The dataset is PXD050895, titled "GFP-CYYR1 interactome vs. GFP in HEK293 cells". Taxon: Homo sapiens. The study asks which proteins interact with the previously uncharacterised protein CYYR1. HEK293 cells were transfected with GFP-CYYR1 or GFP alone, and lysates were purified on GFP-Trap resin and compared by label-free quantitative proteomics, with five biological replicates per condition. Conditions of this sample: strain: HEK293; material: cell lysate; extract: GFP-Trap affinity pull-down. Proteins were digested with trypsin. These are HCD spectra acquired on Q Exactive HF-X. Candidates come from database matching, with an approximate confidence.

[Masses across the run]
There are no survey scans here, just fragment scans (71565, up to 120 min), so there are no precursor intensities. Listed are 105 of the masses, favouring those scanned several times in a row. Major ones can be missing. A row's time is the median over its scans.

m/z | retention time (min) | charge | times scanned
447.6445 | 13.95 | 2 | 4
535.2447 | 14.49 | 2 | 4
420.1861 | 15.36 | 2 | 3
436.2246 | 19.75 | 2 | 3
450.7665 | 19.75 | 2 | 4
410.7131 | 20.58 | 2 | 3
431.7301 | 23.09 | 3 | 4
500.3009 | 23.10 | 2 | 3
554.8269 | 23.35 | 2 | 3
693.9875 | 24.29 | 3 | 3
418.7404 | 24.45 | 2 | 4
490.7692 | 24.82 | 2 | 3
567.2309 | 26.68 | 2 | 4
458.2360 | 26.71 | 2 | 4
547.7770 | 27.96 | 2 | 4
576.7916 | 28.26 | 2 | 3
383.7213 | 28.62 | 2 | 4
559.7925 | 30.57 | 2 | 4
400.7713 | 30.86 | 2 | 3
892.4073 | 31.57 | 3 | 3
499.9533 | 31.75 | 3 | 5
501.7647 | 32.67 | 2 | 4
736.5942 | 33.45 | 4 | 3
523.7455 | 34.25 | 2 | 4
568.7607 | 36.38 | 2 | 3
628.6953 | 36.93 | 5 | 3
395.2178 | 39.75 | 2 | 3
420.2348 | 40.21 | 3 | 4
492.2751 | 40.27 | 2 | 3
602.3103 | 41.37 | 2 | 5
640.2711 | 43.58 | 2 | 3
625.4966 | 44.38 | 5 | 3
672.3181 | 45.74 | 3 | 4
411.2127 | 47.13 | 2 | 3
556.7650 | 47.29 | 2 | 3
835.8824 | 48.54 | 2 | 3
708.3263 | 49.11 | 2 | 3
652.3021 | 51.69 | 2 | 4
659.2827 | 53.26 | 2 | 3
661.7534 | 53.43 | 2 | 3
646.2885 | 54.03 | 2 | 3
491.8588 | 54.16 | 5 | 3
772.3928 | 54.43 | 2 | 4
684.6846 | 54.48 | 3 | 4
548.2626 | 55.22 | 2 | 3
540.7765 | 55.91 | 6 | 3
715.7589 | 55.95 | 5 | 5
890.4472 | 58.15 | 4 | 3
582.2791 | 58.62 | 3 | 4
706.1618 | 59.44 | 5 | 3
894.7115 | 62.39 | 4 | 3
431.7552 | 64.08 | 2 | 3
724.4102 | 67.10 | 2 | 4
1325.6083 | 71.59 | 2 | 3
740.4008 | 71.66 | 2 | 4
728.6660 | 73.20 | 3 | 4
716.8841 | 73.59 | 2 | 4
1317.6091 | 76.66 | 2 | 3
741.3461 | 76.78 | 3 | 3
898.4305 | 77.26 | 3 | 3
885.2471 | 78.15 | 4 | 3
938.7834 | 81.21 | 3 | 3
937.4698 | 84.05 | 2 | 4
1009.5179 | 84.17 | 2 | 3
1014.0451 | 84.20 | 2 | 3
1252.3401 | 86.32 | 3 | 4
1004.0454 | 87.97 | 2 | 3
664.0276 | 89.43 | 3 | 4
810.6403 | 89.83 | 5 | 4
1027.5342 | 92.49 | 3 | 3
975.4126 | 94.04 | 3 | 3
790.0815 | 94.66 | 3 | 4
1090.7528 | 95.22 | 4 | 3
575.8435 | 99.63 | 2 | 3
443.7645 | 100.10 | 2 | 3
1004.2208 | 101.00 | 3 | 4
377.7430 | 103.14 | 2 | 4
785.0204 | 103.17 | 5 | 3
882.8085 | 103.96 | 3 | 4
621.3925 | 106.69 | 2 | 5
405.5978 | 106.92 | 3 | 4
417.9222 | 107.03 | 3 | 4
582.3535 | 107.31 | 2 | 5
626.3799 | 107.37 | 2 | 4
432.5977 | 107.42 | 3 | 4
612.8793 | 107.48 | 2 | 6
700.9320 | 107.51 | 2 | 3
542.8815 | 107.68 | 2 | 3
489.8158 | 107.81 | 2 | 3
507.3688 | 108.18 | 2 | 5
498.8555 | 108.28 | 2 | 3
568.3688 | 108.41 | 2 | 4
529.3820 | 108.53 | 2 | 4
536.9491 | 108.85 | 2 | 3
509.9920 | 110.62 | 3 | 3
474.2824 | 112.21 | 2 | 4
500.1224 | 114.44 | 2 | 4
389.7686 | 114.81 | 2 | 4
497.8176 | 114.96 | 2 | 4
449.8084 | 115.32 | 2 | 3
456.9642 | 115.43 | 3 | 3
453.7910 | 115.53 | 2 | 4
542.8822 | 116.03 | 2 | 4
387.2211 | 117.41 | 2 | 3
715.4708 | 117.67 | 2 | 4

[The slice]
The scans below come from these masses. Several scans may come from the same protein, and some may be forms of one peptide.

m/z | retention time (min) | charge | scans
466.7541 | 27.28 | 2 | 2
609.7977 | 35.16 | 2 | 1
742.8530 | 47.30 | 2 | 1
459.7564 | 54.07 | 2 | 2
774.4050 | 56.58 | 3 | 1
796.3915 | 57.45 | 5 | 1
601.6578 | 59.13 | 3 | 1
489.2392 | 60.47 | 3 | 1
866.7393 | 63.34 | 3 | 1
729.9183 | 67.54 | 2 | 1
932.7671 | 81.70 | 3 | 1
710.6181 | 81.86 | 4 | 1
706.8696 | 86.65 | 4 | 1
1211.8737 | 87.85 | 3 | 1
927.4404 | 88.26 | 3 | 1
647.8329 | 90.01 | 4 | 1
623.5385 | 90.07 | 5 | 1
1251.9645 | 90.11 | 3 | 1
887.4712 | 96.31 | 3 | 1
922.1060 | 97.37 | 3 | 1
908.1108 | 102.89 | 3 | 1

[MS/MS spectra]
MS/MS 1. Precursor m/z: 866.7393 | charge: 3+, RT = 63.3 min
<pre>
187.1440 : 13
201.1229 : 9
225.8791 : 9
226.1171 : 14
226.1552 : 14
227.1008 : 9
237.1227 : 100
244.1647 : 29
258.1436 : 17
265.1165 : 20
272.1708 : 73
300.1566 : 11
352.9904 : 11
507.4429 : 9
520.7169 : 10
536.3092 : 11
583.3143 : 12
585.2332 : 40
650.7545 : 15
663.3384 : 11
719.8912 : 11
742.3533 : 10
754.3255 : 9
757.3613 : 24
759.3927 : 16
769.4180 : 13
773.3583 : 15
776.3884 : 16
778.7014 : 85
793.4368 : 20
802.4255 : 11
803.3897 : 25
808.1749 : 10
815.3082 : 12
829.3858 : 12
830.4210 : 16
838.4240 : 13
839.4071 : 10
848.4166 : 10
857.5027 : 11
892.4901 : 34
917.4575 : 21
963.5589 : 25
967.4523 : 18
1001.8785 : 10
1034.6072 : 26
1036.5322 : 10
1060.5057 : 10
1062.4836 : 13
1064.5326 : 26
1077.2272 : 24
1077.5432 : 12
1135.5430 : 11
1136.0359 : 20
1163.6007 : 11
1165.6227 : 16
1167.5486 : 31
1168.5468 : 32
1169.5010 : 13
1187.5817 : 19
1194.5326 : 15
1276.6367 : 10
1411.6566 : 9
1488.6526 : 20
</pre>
Peak identities:
| m/z | ion |
|---|---|
| 536.3092 | y4+ |
| 793.4368 | y6+ +KE |
| 963.5589 | y8+ +AV |
| 1034.6072 | y9+ +A |
| 1165.6227 | y10+ +M |
| 583.3143 | y10++ |
| 1167.5486 | y21++ |
| 778.7014 | y21+++ |
| 265.1165 | b2+ +TY |
| 967.4523 | b18++ |
| 258.1436 | y2-H2O+ |
| 1276.6367 | y11-H2O+ |
| 803.3897 | y14-NH3++ |
| 1135.5430 | y21-CH4SO++ |
| 237.1227 | a2+ |
| 1136.0359 | y21-CH4SO++ isotope |
Top hit: TYPGVM[Oxidation]HSSCPQEMAAVKEFLEK, fairly high

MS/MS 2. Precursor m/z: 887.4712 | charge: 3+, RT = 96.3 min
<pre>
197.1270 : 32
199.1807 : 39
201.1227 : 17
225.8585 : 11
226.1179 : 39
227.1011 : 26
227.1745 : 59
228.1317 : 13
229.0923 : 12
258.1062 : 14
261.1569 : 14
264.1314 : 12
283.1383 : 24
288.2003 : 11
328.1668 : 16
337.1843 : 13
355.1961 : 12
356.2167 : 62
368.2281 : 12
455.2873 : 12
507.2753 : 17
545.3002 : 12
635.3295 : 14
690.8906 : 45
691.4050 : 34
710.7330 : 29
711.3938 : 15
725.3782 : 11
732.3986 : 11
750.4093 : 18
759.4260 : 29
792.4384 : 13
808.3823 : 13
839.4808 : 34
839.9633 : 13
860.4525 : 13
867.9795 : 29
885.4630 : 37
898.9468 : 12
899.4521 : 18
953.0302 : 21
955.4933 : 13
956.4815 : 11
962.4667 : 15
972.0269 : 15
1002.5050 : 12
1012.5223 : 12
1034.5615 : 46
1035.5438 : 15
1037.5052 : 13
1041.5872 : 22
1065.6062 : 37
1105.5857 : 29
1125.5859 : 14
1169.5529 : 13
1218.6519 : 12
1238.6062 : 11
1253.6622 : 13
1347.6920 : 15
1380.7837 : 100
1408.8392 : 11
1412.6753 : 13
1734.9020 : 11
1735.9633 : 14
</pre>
Peak identities:
| m/z | ion |
|---|---|
| 288.2003 | y2+ +IR |
| 545.3002 | y4+ +QE |
| 759.4260 | y6+ +TI |
| 1034.5615 | y8+ +FQ |
| 1105.5857 | y9+ +A |
| 1218.6519 | y10+ +L |
| 1347.6920 | y11+ +E |
| 972.0269 | y16++ |
Top hit: AINNSFAPEKLQELAFQTIQEIR, fairly high

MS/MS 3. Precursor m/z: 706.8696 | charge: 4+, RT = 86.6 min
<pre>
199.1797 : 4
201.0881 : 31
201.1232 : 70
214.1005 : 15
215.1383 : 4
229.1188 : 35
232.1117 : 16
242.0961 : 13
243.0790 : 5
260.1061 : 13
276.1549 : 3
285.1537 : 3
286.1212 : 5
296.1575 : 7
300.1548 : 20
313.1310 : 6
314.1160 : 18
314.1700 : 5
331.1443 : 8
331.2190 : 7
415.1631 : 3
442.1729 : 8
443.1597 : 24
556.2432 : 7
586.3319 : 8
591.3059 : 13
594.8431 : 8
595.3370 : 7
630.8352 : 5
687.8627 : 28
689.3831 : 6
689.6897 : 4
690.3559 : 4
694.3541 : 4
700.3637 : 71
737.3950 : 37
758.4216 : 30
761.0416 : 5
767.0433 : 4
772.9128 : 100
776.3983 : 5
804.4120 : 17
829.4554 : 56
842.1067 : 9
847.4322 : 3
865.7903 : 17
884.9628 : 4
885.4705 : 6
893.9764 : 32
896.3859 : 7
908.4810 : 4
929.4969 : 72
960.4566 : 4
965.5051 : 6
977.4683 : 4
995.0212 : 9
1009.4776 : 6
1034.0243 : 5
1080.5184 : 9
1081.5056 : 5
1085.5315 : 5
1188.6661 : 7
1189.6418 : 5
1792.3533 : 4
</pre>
Peak identities:
| m/z | ion |
|---|---|
| 276.1549 | y2+ +EK |
| 689.3831 | y7+ |
| 1188.6661 | y11+ |
| 594.8431 | y11++ |
| 758.4216 | y14++ +PMV |
| 965.5051 | y18++ |
| 1034.0243 | y19++ +H |
| 689.6897 | y19+++ |
| 1085.5315 | y20++ +C |
| 804.4120 | y22+++ +LQ |
| 842.1067 | y23+++ +I |
| 865.7903 | y24+++ +A |
| 229.1188 | b2+ +DL |
| 300.1548 | b3+ +A |
| 1080.5184 | b10+ |
| 586.3319 | y11-NH3++ |
| 201.1232 | a2+ |
Top hit: DLAILQCHGELDPMVPVRFGALTAEK at M+1, fairly high

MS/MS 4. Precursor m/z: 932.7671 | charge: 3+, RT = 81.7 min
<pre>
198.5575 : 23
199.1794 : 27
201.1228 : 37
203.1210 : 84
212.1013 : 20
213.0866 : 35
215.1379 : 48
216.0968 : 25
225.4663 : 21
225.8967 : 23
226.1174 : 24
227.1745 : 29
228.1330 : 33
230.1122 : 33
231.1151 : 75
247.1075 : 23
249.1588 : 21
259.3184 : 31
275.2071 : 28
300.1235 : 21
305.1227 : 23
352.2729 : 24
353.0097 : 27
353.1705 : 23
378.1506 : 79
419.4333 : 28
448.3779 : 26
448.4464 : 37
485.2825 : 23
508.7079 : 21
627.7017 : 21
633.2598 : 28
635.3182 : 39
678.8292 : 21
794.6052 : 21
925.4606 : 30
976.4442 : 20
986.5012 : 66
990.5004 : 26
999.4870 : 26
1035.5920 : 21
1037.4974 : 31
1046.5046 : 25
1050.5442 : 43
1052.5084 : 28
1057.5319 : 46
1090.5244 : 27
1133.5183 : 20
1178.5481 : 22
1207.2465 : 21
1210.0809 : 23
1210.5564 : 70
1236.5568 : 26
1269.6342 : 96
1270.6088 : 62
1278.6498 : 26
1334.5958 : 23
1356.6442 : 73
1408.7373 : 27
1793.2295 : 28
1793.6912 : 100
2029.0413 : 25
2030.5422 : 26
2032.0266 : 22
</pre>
Peak identities:
| m/z | ion |
|---|---|
| 275.2071 | y2+ +KK |
| 986.5012 | y9+ |
| 1057.5319 | y10+ +A |
| 1269.6342 | y12+ +PD |
| 635.3182 | y12++ |
| 1356.6442 | y13+ +S |
| 678.8292 | y13++ |
| 1210.0809 | y22++ |
| 231.1151 | b2+ +MV |
| 378.1506 | b3+ +M[Oxidation] |
| 203.1210 | a2+ |
| 633.2598 | int(PSWFD) |
Top hit: MVM[Oxidation]PSWFDLM[Oxidation]GLSPDAPEDEAGIKK, medium; else M[Oxidation]VMPSWFDLM[Oxidation]GLSPDAPEDEAGIKK, very low

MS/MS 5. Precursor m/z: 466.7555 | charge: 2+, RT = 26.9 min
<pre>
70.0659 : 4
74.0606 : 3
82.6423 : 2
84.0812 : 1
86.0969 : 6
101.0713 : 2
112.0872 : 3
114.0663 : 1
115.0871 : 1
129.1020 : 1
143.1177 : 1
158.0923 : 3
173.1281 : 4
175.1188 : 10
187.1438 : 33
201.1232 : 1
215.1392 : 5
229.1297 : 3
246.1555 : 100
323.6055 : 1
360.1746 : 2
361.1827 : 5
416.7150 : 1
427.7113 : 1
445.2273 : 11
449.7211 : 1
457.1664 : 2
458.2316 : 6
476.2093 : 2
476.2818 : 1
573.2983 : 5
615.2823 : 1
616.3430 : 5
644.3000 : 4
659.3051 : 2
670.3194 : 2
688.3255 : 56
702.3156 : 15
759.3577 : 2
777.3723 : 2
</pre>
Peak identities:
| m/z | ion |
|---|---|
| 458.2316 | b4+ |
| 129.1020 | y1-H2O+ |
| 201.1232 | y2-NH3+ |
| 84.0812 | imm. K-NH3 |
Top hit: KEAEEKAK, low

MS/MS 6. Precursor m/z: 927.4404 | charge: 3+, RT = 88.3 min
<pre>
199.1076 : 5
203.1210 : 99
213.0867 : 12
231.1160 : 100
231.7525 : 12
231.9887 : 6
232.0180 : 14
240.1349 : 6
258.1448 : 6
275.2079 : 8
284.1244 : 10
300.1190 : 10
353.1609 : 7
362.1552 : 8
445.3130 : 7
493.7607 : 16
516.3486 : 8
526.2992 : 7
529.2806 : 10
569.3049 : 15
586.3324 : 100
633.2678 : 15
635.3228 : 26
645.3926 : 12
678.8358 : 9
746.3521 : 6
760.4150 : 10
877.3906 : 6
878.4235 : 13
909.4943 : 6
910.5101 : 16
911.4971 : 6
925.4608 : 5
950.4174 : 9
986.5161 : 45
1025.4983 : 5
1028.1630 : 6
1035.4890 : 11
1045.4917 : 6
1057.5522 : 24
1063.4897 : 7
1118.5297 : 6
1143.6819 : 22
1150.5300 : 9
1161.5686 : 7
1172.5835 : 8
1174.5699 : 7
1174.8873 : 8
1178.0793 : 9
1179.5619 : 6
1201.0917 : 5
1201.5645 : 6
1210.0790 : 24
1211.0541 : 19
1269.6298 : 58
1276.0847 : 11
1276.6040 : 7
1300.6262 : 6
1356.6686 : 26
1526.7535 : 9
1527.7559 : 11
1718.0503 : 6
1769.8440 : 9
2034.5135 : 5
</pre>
Peak identities:
| m/z | ion |
|---|---|
| 275.2079 | y2+ +KK |
| 445.3130 | y4+ +GI |
| 516.3486 | y5+ +A |
| 645.3926 | y6+ +E |
| 760.4150 | y7+ +D |
| 986.5161 | y9+ +PE |
| 493.7607 | y9++ |
| 1057.5522 | y10+ +A |
| 529.2806 | y10++ |
| 1172.5835 | y11+ +D |
| 1269.6298 | y12+ +P |
| 635.3228 | y12++ |
| 1356.6686 | y13+ +S |
| 678.8358 | y13++ |
| 1526.7535 | y15+ +GL |
| 1210.0790 | y22++ |
| 231.1160 | b2+ +MV |
| 362.1552 | b3+ +M |
| 1769.8440 | y17-NH3+ |
| 1178.0793 | y22-CH4SO++ |
| 1201.5645 | y22-NH3++ |
| 203.1210 | a2+ |
| 213.0867 | int(PD) |
| 240.1349 | int(GLS-H2O) |
| 258.1448 | int(GLS) |
| 284.1244 | int(PDA) |
| 300.1190 | int(SPD) |
| 633.2678 | int(PSWFD) |
| 746.3521 | int(PSWFDL) |
| 1527.7559 | y15+ isotope |
Top hit: MVMPSWFDLM[Oxidation]GLSPDAPEDEAGIKK, high

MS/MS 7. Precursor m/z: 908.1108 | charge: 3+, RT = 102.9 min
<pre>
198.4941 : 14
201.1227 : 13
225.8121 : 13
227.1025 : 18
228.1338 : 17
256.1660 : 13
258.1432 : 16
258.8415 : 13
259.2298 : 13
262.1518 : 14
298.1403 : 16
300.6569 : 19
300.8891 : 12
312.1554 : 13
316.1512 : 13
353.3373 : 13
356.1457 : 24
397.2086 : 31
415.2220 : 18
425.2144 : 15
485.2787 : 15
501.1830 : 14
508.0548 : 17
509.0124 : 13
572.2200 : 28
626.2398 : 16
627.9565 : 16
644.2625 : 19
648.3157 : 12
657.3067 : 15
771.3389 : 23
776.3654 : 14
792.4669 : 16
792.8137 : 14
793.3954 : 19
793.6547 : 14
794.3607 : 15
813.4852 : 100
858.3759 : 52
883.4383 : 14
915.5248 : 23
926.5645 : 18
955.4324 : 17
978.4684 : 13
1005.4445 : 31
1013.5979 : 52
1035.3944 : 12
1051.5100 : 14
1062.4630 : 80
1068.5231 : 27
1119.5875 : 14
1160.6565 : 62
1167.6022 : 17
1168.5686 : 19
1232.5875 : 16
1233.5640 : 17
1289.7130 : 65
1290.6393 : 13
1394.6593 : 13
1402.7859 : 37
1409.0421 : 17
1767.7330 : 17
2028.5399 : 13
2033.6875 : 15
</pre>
Peak identities:
| m/z | ion |
|---|---|
| 262.1518 | y2+ +SR |
| 425.2144 | y3+ +Y |
| 657.3067 | y5+ +TM |
| 771.3389 | y6+ +N |
| 858.3759 | y7+ +S |
| 1005.4445 | y8+ +F |
| 1062.4630 | y9+ +G |
| 1232.5875 | y11+ +GL |
| 201.1227 | b2+ +SL |
| 258.1432 | b3+ +G |
| 915.5248 | b9+ |
| 228.1338 | int(GGL) |
| 356.1457 | int(PEE) |
Top hit: SLGLFGLQVPEEYGGLGFSNTMYSR, fairly high
Probable co-eluting peptide: LDSVIEFSIPDSLLIR, charge 2, m/z 909.00; its peaks: b3+ 316.1512, y7+ 813.4852, y8+ 926.5645, y9+ 1013.5979, y11+ 1289.7130, y12+ 1402.7859

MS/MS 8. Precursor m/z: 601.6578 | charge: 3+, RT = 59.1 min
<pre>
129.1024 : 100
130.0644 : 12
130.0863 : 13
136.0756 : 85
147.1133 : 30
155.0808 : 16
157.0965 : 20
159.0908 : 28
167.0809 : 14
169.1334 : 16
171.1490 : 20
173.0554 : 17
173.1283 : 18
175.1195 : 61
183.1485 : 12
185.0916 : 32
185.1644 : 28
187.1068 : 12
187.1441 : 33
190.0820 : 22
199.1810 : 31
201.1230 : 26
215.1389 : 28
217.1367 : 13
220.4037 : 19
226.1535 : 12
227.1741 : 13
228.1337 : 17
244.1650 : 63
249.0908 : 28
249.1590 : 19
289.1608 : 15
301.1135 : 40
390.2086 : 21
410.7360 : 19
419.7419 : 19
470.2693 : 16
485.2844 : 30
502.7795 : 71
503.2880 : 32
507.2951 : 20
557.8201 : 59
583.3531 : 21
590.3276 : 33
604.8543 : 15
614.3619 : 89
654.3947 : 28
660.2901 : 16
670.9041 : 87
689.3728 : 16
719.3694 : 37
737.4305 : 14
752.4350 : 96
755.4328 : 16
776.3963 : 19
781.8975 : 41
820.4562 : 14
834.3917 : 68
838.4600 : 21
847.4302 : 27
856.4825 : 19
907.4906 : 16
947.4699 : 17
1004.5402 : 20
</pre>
Peak identities:
| m/z | ion |
|---|---|
| 175.1195 | y1+ +R |
| 289.1608 | y2+ +N |
| 390.2086 | y3+ +T |
| 503.2880 | y4+ +L |
| 590.3276 | y5+ +S |
| 719.3694 | y6+ +E |
| 834.3917 | y7+ +D |
| 947.4699 | y8+ +L |
| 470.2693 | b4+ |
| 583.3531 | b5+ +L |
| 654.3947 | b6+ +A |
| 755.4328 | b7+ +T |
| 856.4825 | b8+ +T |
| 485.2844 | b9++ +L |
| 737.4305 | b7-H2O+ |
| 419.7419 | b8-H2O++ |
Top hit: RAIELATTLDESLTNR, high

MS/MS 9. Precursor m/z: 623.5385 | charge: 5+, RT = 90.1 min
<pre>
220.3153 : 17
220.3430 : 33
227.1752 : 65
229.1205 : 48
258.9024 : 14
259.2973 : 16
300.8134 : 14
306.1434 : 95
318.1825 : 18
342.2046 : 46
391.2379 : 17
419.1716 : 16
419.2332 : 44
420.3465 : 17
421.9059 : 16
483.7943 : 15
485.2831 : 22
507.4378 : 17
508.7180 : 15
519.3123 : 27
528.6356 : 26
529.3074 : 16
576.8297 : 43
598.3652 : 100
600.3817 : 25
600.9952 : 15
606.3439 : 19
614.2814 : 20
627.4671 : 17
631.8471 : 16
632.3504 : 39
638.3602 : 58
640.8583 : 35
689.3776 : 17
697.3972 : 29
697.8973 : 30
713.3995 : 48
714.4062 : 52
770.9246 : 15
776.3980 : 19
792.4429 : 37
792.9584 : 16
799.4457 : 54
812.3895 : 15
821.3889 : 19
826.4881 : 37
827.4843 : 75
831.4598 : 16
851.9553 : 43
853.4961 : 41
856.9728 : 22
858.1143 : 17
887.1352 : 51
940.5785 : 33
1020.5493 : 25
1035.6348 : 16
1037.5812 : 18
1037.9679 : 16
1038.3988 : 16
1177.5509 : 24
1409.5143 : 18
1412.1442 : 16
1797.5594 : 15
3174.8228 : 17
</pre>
Peak identities:
| m/z | ion |
|---|---|
| 638.3602 | y6+ |
| 853.4961 | y8+ +SK |
| 483.7943 | y9++ +L |
| 519.3123 | y10++ +A |
| 576.8297 | y11++ +D |
| 640.8583 | y12++ +Q |
| 697.3972 | y13++ +L |
| 770.9246 | y14++ +F |
| 799.4457 | y15++ +G |
| 858.1143 | y23+++ |
| 887.1352 | y24+++ +S |
| 227.1752 | b2+ +II |
| 342.2046 | b3+ +D |
| 631.8471 | y12-H2O++ |
| 632.3504 | y12-NH3++ |
| 851.9553 | b15-H2O++ |
| 318.1825 | int(IGF) |
| 697.8973 | y13++ isotope |
Top hit: IIDISDVFRNTEIGFLQDALSKPHGTVK, fairly high

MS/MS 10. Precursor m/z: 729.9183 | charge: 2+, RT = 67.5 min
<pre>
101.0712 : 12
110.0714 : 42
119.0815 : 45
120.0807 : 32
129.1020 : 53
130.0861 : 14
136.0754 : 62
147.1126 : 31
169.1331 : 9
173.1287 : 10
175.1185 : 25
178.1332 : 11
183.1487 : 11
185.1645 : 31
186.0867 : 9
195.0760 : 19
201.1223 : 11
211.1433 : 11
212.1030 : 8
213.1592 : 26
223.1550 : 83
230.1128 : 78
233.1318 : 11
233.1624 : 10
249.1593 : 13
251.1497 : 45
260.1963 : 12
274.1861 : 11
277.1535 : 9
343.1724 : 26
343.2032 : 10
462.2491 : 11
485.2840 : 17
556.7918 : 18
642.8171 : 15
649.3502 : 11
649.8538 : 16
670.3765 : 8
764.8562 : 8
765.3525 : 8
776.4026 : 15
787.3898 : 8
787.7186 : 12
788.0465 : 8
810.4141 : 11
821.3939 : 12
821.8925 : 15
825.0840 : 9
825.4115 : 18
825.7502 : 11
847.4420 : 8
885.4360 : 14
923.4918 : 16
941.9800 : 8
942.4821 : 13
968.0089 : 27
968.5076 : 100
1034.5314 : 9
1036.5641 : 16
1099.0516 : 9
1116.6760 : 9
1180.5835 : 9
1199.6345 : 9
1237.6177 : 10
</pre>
Peak identities:
| m/z | ion |
|---|---|
| 147.1126 | y1+ +K |
| 260.1963 | y2+ +L |
| 1116.6760 | y10+ |
| 343.1724 | b3+ +RAD |
| 810.4141 | b8+ |
| 923.4918 | b9+ +L |
| 462.2491 | b9++ |
| 1036.5641 | b10+ +L |
| 1199.6345 | b11+ +Y |
| 129.1020 | y1-H2O+ |
| 130.0861 | y1-NH3+ |
| 136.0754 | imm. Y |
Top hit: RADPEAGLLLYLK, high

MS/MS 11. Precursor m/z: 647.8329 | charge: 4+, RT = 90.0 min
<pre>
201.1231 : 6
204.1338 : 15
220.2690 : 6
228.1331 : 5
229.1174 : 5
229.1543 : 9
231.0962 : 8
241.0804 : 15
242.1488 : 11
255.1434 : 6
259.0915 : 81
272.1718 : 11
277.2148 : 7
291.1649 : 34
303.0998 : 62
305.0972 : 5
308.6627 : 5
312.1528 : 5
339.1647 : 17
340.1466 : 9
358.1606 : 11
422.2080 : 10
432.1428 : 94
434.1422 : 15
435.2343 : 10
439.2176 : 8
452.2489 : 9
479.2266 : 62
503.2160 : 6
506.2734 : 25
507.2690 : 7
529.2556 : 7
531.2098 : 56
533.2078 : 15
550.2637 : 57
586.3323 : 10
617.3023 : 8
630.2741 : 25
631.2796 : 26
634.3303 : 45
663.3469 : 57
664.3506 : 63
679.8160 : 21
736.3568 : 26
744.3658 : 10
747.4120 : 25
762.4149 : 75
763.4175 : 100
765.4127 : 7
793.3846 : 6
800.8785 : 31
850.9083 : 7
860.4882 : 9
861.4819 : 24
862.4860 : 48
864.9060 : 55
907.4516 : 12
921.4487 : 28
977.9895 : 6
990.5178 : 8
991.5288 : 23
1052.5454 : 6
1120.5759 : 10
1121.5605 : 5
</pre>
Peak identities:
| m/z | ion |
|---|---|
| 272.1718 | y2+ +PR |
| 435.2343 | y3+ +Y |
| 506.2734 | y4+ +A |
| 634.3303 | y5+ +Q |
| 747.4120 | y6+ +L |
| 860.4882 | y7+ +L |
| 679.8160 | b12++ |
| 736.3568 | b13++ +L |
| 800.8785 | b14++ +E |
| 864.9060 | b15++ +Q |
| 921.4487 | b16++ +L |
| 977.9895 | b17++ +L |
| 255.1434 | y2-NH3+ |
| 617.3023 | y5-NH3+ |
Top hit: SEEDRNRDLATALEQLLQAYPR, fairly high

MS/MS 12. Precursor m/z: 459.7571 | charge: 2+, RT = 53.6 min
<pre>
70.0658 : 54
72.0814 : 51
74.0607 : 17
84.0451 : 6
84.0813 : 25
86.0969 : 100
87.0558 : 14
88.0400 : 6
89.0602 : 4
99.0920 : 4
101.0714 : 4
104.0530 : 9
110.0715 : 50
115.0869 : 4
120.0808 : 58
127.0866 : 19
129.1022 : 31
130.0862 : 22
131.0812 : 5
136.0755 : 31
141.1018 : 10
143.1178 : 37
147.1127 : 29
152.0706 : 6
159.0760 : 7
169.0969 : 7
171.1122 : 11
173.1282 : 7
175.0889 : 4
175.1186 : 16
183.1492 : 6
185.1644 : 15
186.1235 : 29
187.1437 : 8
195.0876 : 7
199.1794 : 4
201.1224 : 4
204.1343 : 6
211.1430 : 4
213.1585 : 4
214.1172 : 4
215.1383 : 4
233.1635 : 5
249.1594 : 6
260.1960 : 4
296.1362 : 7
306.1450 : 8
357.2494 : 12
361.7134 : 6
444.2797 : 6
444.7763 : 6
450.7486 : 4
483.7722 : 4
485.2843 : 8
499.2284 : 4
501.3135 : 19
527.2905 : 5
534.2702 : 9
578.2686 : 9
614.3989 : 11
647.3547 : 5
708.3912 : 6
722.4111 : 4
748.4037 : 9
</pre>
Peak identities:
| m/z | ion |
|---|---|
| 147.1127 | y1+ +K |
| 204.1343 | y2+ +G |
| 534.2702 | y5+ +NCL |
| 647.3547 | y6+ +L |
| 748.4037 | y7+ +T |
| 171.1122 | b2+ +GL |
| 129.1022 | y1-H2O+ |
| 130.0862 | y1-NH3+ |
| 186.1235 | y2-H2O+ |
| 143.1178 | a2+ |
| 450.7486 | parent-H2O++ |
| 74.0607 | imm. T |
| 84.0813 | imm. K-NH3 |
| 86.0969 | imm. L/I |
| 87.0558 | imm. N |
Top hit: GLTLNCLGK, high

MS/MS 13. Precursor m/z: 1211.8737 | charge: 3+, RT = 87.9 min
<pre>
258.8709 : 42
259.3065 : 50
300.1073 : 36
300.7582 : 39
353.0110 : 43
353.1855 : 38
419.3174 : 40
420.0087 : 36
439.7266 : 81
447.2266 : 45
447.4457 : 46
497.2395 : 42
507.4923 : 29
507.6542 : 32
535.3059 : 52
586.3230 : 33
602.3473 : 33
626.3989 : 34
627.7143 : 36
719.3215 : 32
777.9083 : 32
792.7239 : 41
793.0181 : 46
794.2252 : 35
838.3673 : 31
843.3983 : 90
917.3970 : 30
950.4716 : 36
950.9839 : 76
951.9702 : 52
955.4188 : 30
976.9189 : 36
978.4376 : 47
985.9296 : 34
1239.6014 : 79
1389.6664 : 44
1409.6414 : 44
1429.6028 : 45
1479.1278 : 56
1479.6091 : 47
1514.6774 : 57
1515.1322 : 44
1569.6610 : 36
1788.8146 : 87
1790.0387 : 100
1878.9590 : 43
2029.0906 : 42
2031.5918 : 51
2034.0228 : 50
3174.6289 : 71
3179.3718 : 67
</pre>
Peak identities:
| m/z | ion |
|---|---|
| 535.3059 | y4+ |
| 439.7266 | y7++ +IDD |
| 497.2395 | y8++ +D |
| 719.3215 | y12++ |
| 1429.6028 | y24++ |
| 1479.1278 | y25++ +V |
| 1514.6774 | y26++ +A |
| 1569.6610 | b28-H2O++ |
Top hit: KADYQAVDDEIEAN[Deamidated]LEEFDISEDDIDDGFRR, low

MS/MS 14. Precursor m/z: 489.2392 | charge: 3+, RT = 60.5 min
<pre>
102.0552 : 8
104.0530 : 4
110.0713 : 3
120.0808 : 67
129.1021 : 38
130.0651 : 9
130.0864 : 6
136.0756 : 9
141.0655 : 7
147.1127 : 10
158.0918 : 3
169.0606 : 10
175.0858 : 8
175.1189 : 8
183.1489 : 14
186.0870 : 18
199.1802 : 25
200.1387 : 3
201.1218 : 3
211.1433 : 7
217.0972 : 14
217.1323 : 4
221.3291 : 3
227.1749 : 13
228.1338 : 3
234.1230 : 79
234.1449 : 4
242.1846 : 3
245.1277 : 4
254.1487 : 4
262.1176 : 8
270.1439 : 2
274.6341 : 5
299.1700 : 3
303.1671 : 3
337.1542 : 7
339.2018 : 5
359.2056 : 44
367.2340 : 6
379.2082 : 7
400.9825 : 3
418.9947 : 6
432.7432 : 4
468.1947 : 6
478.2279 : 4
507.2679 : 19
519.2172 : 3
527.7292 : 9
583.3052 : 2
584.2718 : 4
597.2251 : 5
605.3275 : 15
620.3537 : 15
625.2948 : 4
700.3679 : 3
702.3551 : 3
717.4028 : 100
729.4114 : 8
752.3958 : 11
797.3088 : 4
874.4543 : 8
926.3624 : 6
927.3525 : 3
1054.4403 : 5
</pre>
Peak identities:
| m/z | ion |
|---|---|
| 147.1127 | y1+ +K |
| 234.1449 | y2+ +S |
| 337.1542 | y3+ +C |
| 468.1947 | y4+ +M |
| 797.3088 | y7+ +AEE |
| 926.3624 | y8+ +E |
| 1054.4403 | y9+ +K |
| 527.7292 | y9++ |
| 584.2718 | y10++ +I |
| 186.0870 | b2+ +AN |
| 299.1700 | b3+ +L |
| 129.1021 | y1-H2O+ |
| 130.0864 | y1-NH3+ |
| 519.2172 | y9-NH3++ |
| 169.0606 | b2-NH3+ |
| 158.0918 | a2+ |
| 102.0552 | imm. E |
| 104.0530 | imm. M |
Top hit: ANLIKEAEEMCSK, fairly high
Probable co-eluting peptide: NFPLQFGR, charge 2, m/z 489.76; its peaks: y1+ 175.1189, b2+ 262.1176, y3+ 379.2082, y4+ 507.2679, y5+ 620.3537, y6+ 717.4028

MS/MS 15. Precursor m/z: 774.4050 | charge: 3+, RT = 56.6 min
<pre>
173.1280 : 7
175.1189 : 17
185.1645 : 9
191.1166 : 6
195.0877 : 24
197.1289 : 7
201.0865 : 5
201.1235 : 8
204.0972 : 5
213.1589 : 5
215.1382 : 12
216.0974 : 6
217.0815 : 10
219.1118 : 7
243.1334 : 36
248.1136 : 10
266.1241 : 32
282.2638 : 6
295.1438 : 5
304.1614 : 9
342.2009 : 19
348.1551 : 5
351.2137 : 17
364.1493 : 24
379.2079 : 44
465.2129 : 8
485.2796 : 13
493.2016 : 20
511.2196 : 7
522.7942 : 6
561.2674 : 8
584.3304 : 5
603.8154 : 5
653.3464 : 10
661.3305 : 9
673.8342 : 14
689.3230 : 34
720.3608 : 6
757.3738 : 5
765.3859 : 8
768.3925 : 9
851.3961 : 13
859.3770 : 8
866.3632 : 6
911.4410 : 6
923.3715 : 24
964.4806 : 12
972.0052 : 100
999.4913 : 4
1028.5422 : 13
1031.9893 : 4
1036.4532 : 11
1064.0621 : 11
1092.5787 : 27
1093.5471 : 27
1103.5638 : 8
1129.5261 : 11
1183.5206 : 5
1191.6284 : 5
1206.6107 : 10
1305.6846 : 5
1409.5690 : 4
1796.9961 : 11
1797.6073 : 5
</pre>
Peak identities:
| m/z | ion |
|---|---|
| 175.1189 | y1+ +R |
| 304.1614 | y2+ +E |
| 522.7942 | y9++ |
| 972.0052 | y18++ |
| 1028.5422 | y19++ +I |
| 1064.0621 | y20++ +A |
| 1092.5787 | y21++ +G |
| 195.0877 | b2+ +HG |
| 266.1241 | b3+ +A |
| 379.2079 | b4+ +I |
| 248.1136 | b3-H2O+ |
| 351.2137 | a4+ |
| 768.3925 | parent-H2O+++ |
Top hit: HGAIPVTNLMAGDRVIVSGEER, fairly high

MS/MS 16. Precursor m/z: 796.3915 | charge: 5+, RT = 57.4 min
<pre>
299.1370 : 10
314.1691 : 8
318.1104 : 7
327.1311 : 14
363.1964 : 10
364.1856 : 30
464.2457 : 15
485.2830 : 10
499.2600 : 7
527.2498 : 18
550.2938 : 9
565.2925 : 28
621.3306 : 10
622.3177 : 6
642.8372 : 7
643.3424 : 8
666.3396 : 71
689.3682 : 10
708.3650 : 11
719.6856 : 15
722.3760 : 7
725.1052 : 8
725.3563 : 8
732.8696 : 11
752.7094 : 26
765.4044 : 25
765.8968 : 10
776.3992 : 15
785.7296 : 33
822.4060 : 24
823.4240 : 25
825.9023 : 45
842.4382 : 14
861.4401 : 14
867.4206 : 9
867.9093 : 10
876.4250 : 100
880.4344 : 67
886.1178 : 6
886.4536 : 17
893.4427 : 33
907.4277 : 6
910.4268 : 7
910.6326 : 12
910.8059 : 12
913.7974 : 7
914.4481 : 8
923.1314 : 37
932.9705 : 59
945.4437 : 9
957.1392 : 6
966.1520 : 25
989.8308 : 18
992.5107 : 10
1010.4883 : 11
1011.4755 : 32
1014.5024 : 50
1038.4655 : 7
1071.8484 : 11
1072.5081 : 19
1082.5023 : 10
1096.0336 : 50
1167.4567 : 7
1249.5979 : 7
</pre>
Peak identities:
| m/z | ion |
|---|---|
| 363.1964 | y3+ +STR |
| 464.2457 | y4+ +T |
| 565.2925 | y5+ +T |
| 666.3396 | y6+ +T |
| 765.4044 | y7+ +V |
| 880.4344 | y8+ +D |
| 1011.4755 | y9+ +M |
| 1082.5023 | y10+ +A |
| 765.8968 | b14++ |
| 1010.4883 | b18++ |
| 719.6856 | b19+++ +H |
| 752.7094 | b20+++ +V |
| 785.7296 | b21+++ +V |
| 823.4240 | b22+++ +L |
| 842.4382 | b23+++ +G |
| 861.4401 | b24+++ +G |
| 923.1314 | b26+++ +GQ |
| 966.1520 | b27+++ +E |
| 989.8308 | b28+++ +A |
| 1071.8484 | b30+++ +MD |
| 318.1104 | int(AMD) |
Top hit: TFRTERPVNSAALSPNYDHVVLGGGQEAMDVTTTSTR, high

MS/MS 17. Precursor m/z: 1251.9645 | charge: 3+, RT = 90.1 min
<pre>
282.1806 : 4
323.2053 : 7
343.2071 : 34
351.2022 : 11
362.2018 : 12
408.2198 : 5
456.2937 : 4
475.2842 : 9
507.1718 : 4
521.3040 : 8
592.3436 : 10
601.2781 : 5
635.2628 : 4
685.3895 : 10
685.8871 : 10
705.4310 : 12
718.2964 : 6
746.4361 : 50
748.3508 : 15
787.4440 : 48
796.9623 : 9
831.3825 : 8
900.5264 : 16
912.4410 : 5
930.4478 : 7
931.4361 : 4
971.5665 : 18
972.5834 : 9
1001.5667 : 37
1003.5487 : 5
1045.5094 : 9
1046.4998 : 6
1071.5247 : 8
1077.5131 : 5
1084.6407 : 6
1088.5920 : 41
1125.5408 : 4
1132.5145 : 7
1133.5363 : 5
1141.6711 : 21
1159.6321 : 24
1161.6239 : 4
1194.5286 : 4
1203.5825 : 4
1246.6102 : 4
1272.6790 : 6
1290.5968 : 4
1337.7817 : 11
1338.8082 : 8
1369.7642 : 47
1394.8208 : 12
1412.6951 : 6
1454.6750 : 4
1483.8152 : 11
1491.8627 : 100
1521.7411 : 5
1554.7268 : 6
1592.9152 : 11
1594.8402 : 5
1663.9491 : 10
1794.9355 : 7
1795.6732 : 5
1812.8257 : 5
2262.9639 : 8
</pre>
Peak identities:
| m/z | ion |
|---|---|
| 362.2018 | y4+ |
| 475.2842 | y5+ +L |
| 1001.5667 | y10+ |
| 1088.5920 | y11+ +S |
| 1159.6321 | y12+ +A |
| 1369.7642 | y14+ +PL |
| 685.3895 | y14++ |
| 1483.8152 | y15+ +N |
| 718.2964 | b8+ |
| 831.3825 | b9+ +L |
| 930.4478 | b10+ +V |
| 1077.5131 | b11+ +F |
| 1071.5247 | b20++ |
| 1594.8402 | y16-NH3+ |
| 912.4410 | b10-H2O+ |
| 282.1806 | int(PLA) |
| 685.8871 | y14++ isotope |
Top hit: ADTSSQGALVFLSKDYEIESQNPLASPTNTLLGSAK at M+1, medium; else ADTSSQGALVFLSKDYEIESQ[Deamidated]NPLASPTNTLLGSAK, very low

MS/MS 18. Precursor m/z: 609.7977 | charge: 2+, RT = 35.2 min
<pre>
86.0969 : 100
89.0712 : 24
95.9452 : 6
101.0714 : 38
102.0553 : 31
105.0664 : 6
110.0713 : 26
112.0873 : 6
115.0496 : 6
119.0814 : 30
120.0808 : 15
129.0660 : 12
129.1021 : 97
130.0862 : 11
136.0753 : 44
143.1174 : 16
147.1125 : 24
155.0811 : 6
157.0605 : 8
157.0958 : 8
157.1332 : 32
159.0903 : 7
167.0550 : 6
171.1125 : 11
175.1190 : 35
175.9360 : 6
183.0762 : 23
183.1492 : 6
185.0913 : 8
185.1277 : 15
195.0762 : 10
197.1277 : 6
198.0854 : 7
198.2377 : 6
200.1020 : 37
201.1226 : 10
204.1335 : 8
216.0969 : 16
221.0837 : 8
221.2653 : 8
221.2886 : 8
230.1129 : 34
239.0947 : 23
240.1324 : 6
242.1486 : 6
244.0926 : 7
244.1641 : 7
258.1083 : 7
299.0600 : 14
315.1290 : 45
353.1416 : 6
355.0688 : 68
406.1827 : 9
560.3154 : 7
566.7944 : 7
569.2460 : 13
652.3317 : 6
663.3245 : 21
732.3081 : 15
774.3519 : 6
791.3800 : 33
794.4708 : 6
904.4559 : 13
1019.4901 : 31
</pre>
Peak identities:
| m/z | ion |
|---|---|
| 175.1190 | y1+ +R |
| 560.3154 | y5+ |
| 663.3245 | y6+ +C |
| 791.3800 | y7+ +Q |
| 904.4559 | y8+ +I |
| 1019.4901 | y9+ +D |
| 200.1020 | b2+ +AQ |
| 315.1290 | b3+ +D |
| 774.3519 | y7-NH3+ |
| 183.0762 | b2-NH3+ |
| 86.0969 | imm. L/I |
| 101.0714 | imm. Q |
| 112.0873 | imm. R-NH3 |
Top hit: AQDIQCGLQSR, high

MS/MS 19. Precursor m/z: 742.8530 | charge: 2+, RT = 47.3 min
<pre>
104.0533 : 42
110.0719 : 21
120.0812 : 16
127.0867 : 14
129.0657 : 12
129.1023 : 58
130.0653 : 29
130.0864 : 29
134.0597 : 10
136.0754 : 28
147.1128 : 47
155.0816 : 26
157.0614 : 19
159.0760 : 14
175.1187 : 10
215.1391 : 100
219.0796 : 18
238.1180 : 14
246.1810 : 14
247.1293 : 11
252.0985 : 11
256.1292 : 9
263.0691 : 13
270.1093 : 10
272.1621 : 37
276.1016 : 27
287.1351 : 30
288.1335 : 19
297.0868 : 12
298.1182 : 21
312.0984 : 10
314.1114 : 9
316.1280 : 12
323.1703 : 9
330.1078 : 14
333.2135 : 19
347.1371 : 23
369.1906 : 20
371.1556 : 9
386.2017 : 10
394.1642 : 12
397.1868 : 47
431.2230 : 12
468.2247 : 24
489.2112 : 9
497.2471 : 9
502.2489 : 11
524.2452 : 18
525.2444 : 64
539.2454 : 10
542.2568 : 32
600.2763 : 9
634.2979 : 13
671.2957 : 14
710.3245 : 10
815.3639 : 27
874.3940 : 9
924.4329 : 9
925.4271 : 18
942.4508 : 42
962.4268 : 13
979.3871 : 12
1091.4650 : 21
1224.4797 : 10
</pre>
Peak identities:
| m/z | ion |
|---|---|
| 215.1391 | y2+ +PV |
| 272.1621 | y3+ +G |
| 386.2017 | y4+ +N |
| 942.4508 | y10+ |
| 159.0760 | b2+ +TG |
| 287.1351 | b3+ +Q |
| 542.2568 | b6+ +PSA |
| 924.4329 | y10-H2O+ |
| 925.4271 | y10-NH3+ |
| 270.1093 | b3-NH3+ |
| 524.2452 | b6-H2O+ |
| 238.1180 | int(PSA-H2O) |
| 256.1292 | int(PSA) |
| 371.1556 | int(PGDT) |
| 525.2444 | b6-H2O+ isotope |
Top hit: TGQPSAPGDTSVNGPV at M+1, medium
Probable co-eluting peptide: RAGGEESQFEM[Oxidation]DI, charge 2, m/z 742.82; its peaks: y2+ 247.1293, y3+ 394.1642, b6+ 600.2763, b8+ 815.3639, b9+ 962.4268

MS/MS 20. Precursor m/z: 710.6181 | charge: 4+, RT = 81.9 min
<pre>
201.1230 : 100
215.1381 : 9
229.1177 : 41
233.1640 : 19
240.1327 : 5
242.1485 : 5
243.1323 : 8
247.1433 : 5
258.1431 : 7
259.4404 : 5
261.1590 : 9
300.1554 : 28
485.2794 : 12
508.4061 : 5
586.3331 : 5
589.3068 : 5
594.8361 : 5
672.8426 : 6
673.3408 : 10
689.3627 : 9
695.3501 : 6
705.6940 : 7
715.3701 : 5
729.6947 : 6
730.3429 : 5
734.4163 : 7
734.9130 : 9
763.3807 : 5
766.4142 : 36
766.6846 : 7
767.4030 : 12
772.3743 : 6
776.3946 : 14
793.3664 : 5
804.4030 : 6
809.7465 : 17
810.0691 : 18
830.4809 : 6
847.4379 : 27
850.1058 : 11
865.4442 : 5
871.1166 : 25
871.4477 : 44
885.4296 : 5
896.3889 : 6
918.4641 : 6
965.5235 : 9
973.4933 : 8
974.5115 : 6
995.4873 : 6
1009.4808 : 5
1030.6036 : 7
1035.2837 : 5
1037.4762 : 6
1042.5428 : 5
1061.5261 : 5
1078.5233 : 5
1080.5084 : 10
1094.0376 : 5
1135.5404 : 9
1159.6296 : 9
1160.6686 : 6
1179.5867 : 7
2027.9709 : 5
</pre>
Peak identities:
| m/z | ion |
|---|---|
| 594.8361 | y11++ |
| 766.4142 | y14++ +PM[Oxidation]V |
| 973.4933 | y18++ |
| 809.7465 | y22+++ |
| 847.4379 | y23+++ +I |
| 871.1166 | y24+++ +A |
| 229.1177 | b2+ +DL |
| 300.1554 | b3+ +A |
| 1080.5084 | b10+ |
| 258.1431 | y2-H2O+ |
| 586.3331 | y11-NH3++ |
| 734.4163 | y14-CH4SO++ |
| 201.1230 | a2+ |
| 215.1381 | int(LT) |
| 242.1485 | int(LQ) |
| 243.1323 | int(EL) |
| 734.9130 | y14-CH4SO++ isotope |
| 871.4477 | y24+++ isotope |
Top hit: DLAILQCHGELDPM[Oxidation]VPVRFGALTAEK, fairly high

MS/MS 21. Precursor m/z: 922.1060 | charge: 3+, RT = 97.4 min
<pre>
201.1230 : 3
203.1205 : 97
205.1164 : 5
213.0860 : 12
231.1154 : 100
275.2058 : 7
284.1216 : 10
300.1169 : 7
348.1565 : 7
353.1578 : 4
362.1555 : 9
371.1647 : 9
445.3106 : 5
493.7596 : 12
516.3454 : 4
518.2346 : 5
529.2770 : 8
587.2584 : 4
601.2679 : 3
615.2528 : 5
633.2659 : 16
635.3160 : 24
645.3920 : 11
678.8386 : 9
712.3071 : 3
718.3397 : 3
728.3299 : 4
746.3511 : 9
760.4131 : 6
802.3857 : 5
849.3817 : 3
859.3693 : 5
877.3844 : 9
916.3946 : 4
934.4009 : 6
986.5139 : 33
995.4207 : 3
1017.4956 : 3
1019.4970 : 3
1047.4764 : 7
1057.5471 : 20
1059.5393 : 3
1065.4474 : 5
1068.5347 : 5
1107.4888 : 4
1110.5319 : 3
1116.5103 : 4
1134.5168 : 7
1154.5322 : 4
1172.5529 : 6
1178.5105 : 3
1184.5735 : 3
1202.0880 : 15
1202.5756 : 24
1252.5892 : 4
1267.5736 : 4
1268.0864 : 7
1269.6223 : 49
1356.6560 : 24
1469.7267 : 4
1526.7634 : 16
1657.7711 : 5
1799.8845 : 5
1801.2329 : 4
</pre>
Against scan 6, the neutral mass is about 16.00 Da lighter. Recurring here: that scan's y9++, y10+, y10++, y12+, y12++, y13+, y13++ and y15+. Moved by the same mass, divided by the ion's charge: that scan's y22++ to 1202.0880.
Peak identities:
| m/z | ion |
|---|---|
| 275.2058 | y2+ +KK |
| 445.3106 | y4+ +GI |
| 516.3454 | y5+ +A |
| 645.3920 | y6+ +E |
| 760.4131 | y7+ +D |
| 986.5139 | y9+ +PE |
| 493.7596 | y9++ |
| 1057.5471 | y10+ +A |
| 529.2770 | y10++ |
| 1269.6223 | y12+ +PD |
| 635.3160 | y12++ |
| 1356.6560 | y13+ +S |
| 678.8386 | y13++ |
| 1469.7267 | y14+ +L |
| 1526.7634 | y15+ +G |
| 1202.0880 | y22++ |
| 231.1154 | b2+ +MV |
| 362.1555 | b3+ +M |
| 1107.4888 | b9+ |
| 1252.5892 | y12-NH3+ |
| 203.1205 | a2+ |
| 201.1230 | int(LS) |
| 213.0860 | int(PD) |
| 284.1216 | int(PDA) |
| 300.1169 | int(SPD) |
| 518.2346 | int(PSWF) |
| 633.2659 | int(PSWFD) |
| 746.3511 | int(PSWFDL) |
Top hit: MVMPSWFDLMGLSPDAPEDEAGIKK, high

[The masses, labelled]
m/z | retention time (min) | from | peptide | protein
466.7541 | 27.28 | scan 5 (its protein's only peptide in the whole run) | KEAEEKAK (uncertain) | CNGB1 (or a close relative), if the peptide is right (rests on one peptide)
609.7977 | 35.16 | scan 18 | AQDIQCGLQSR | NUDCD2
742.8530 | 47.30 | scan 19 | TGQPSAPGDTSVNGPV at M+1 (uncertain) | PPP6R3, if the peptide is right
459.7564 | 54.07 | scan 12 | GLTLNCLGK | NAA15 (or a close relative)
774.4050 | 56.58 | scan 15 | HGAIPVTNLMAGDRVIVSGEER | DNA2
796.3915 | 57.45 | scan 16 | TFRTERPVNSAALSPNYDHVVLGGGQEAMDVTTTSTR | EIF3I
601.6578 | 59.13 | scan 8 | RAIELATTLDESLTNR | NAA15
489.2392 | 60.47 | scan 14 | ANLIKEAEEMCSK | NAA15
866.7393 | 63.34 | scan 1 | TYPGVM[Oxidation]HSSCPQEMAAVKEFLEK | LYPLA2
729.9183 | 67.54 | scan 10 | RADPEAGLLLYLK | DNA2
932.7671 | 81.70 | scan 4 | MVM[Oxidation]PSWFDLM[Oxidation]GLSPDAPEDEAGIKK (site uncertain) | LYPLA2
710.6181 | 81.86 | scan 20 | DLAILQCHGELDPM[Oxidation]VPVRFGALTAEK | LYPLA2
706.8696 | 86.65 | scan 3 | DLAILQCHGELDPMVPVRFGALTAEK at M+1 | LYPLA2
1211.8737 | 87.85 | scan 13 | KADYQAVDDEIEAN[Deamidated]LEEFDISEDDIDDGFRR (only a guess) | CAPN2, if the peptide is right
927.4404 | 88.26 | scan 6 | MVMPSWFDLM[Oxidation]GLSPDAPEDEAGIKK | LYPLA2
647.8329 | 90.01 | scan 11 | SEEDRNRDLATALEQLLQAYPR | BID
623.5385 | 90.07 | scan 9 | IIDISDVFRNTEIGFLQDALSKPHGTVK | DARS2
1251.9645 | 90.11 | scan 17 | ADTSSQGALVFLSKDYEIESQNPLASPTNTLLGSAK at M+1 (uncertain) | NUFIP2, if the peptide is right
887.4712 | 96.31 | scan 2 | AINNSFAPEKLQELAFQTIQEIR | DNA2
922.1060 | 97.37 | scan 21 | MVMPSWFDLMGLSPDAPEDEAGIKK | LYPLA2
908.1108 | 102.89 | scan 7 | SLGLFGLQVPEEYGGLGFSNTMYSR | ACAD9

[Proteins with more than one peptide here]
- Scans 1, 3, 4, 6, 20 and 21: 3 peptides of Acyl-protein thioesterase 2 (LYPLA2, O95372). These scans cover residues 70-94, 165-190 and 204-226 of its 231 residues.
- Scans 2, 10 and 15: 3 peptides of DNA replication ATP-dependent helicase/nuclease DNA2 (DNA2, P51530). These scans cover residues 169-191, 325-337 and 504-525 of its 1060 residues.
- Scans 8, 12 and 14: 3 peptides of N-alpha-acetyltransferase 15, NatA auxiliary subunit (NAA15, Q9BXJ9). These scans cover residues 53-61, 455-467 and 782-797 of its 866 residues. 1 of the peptides could also come from a close relative.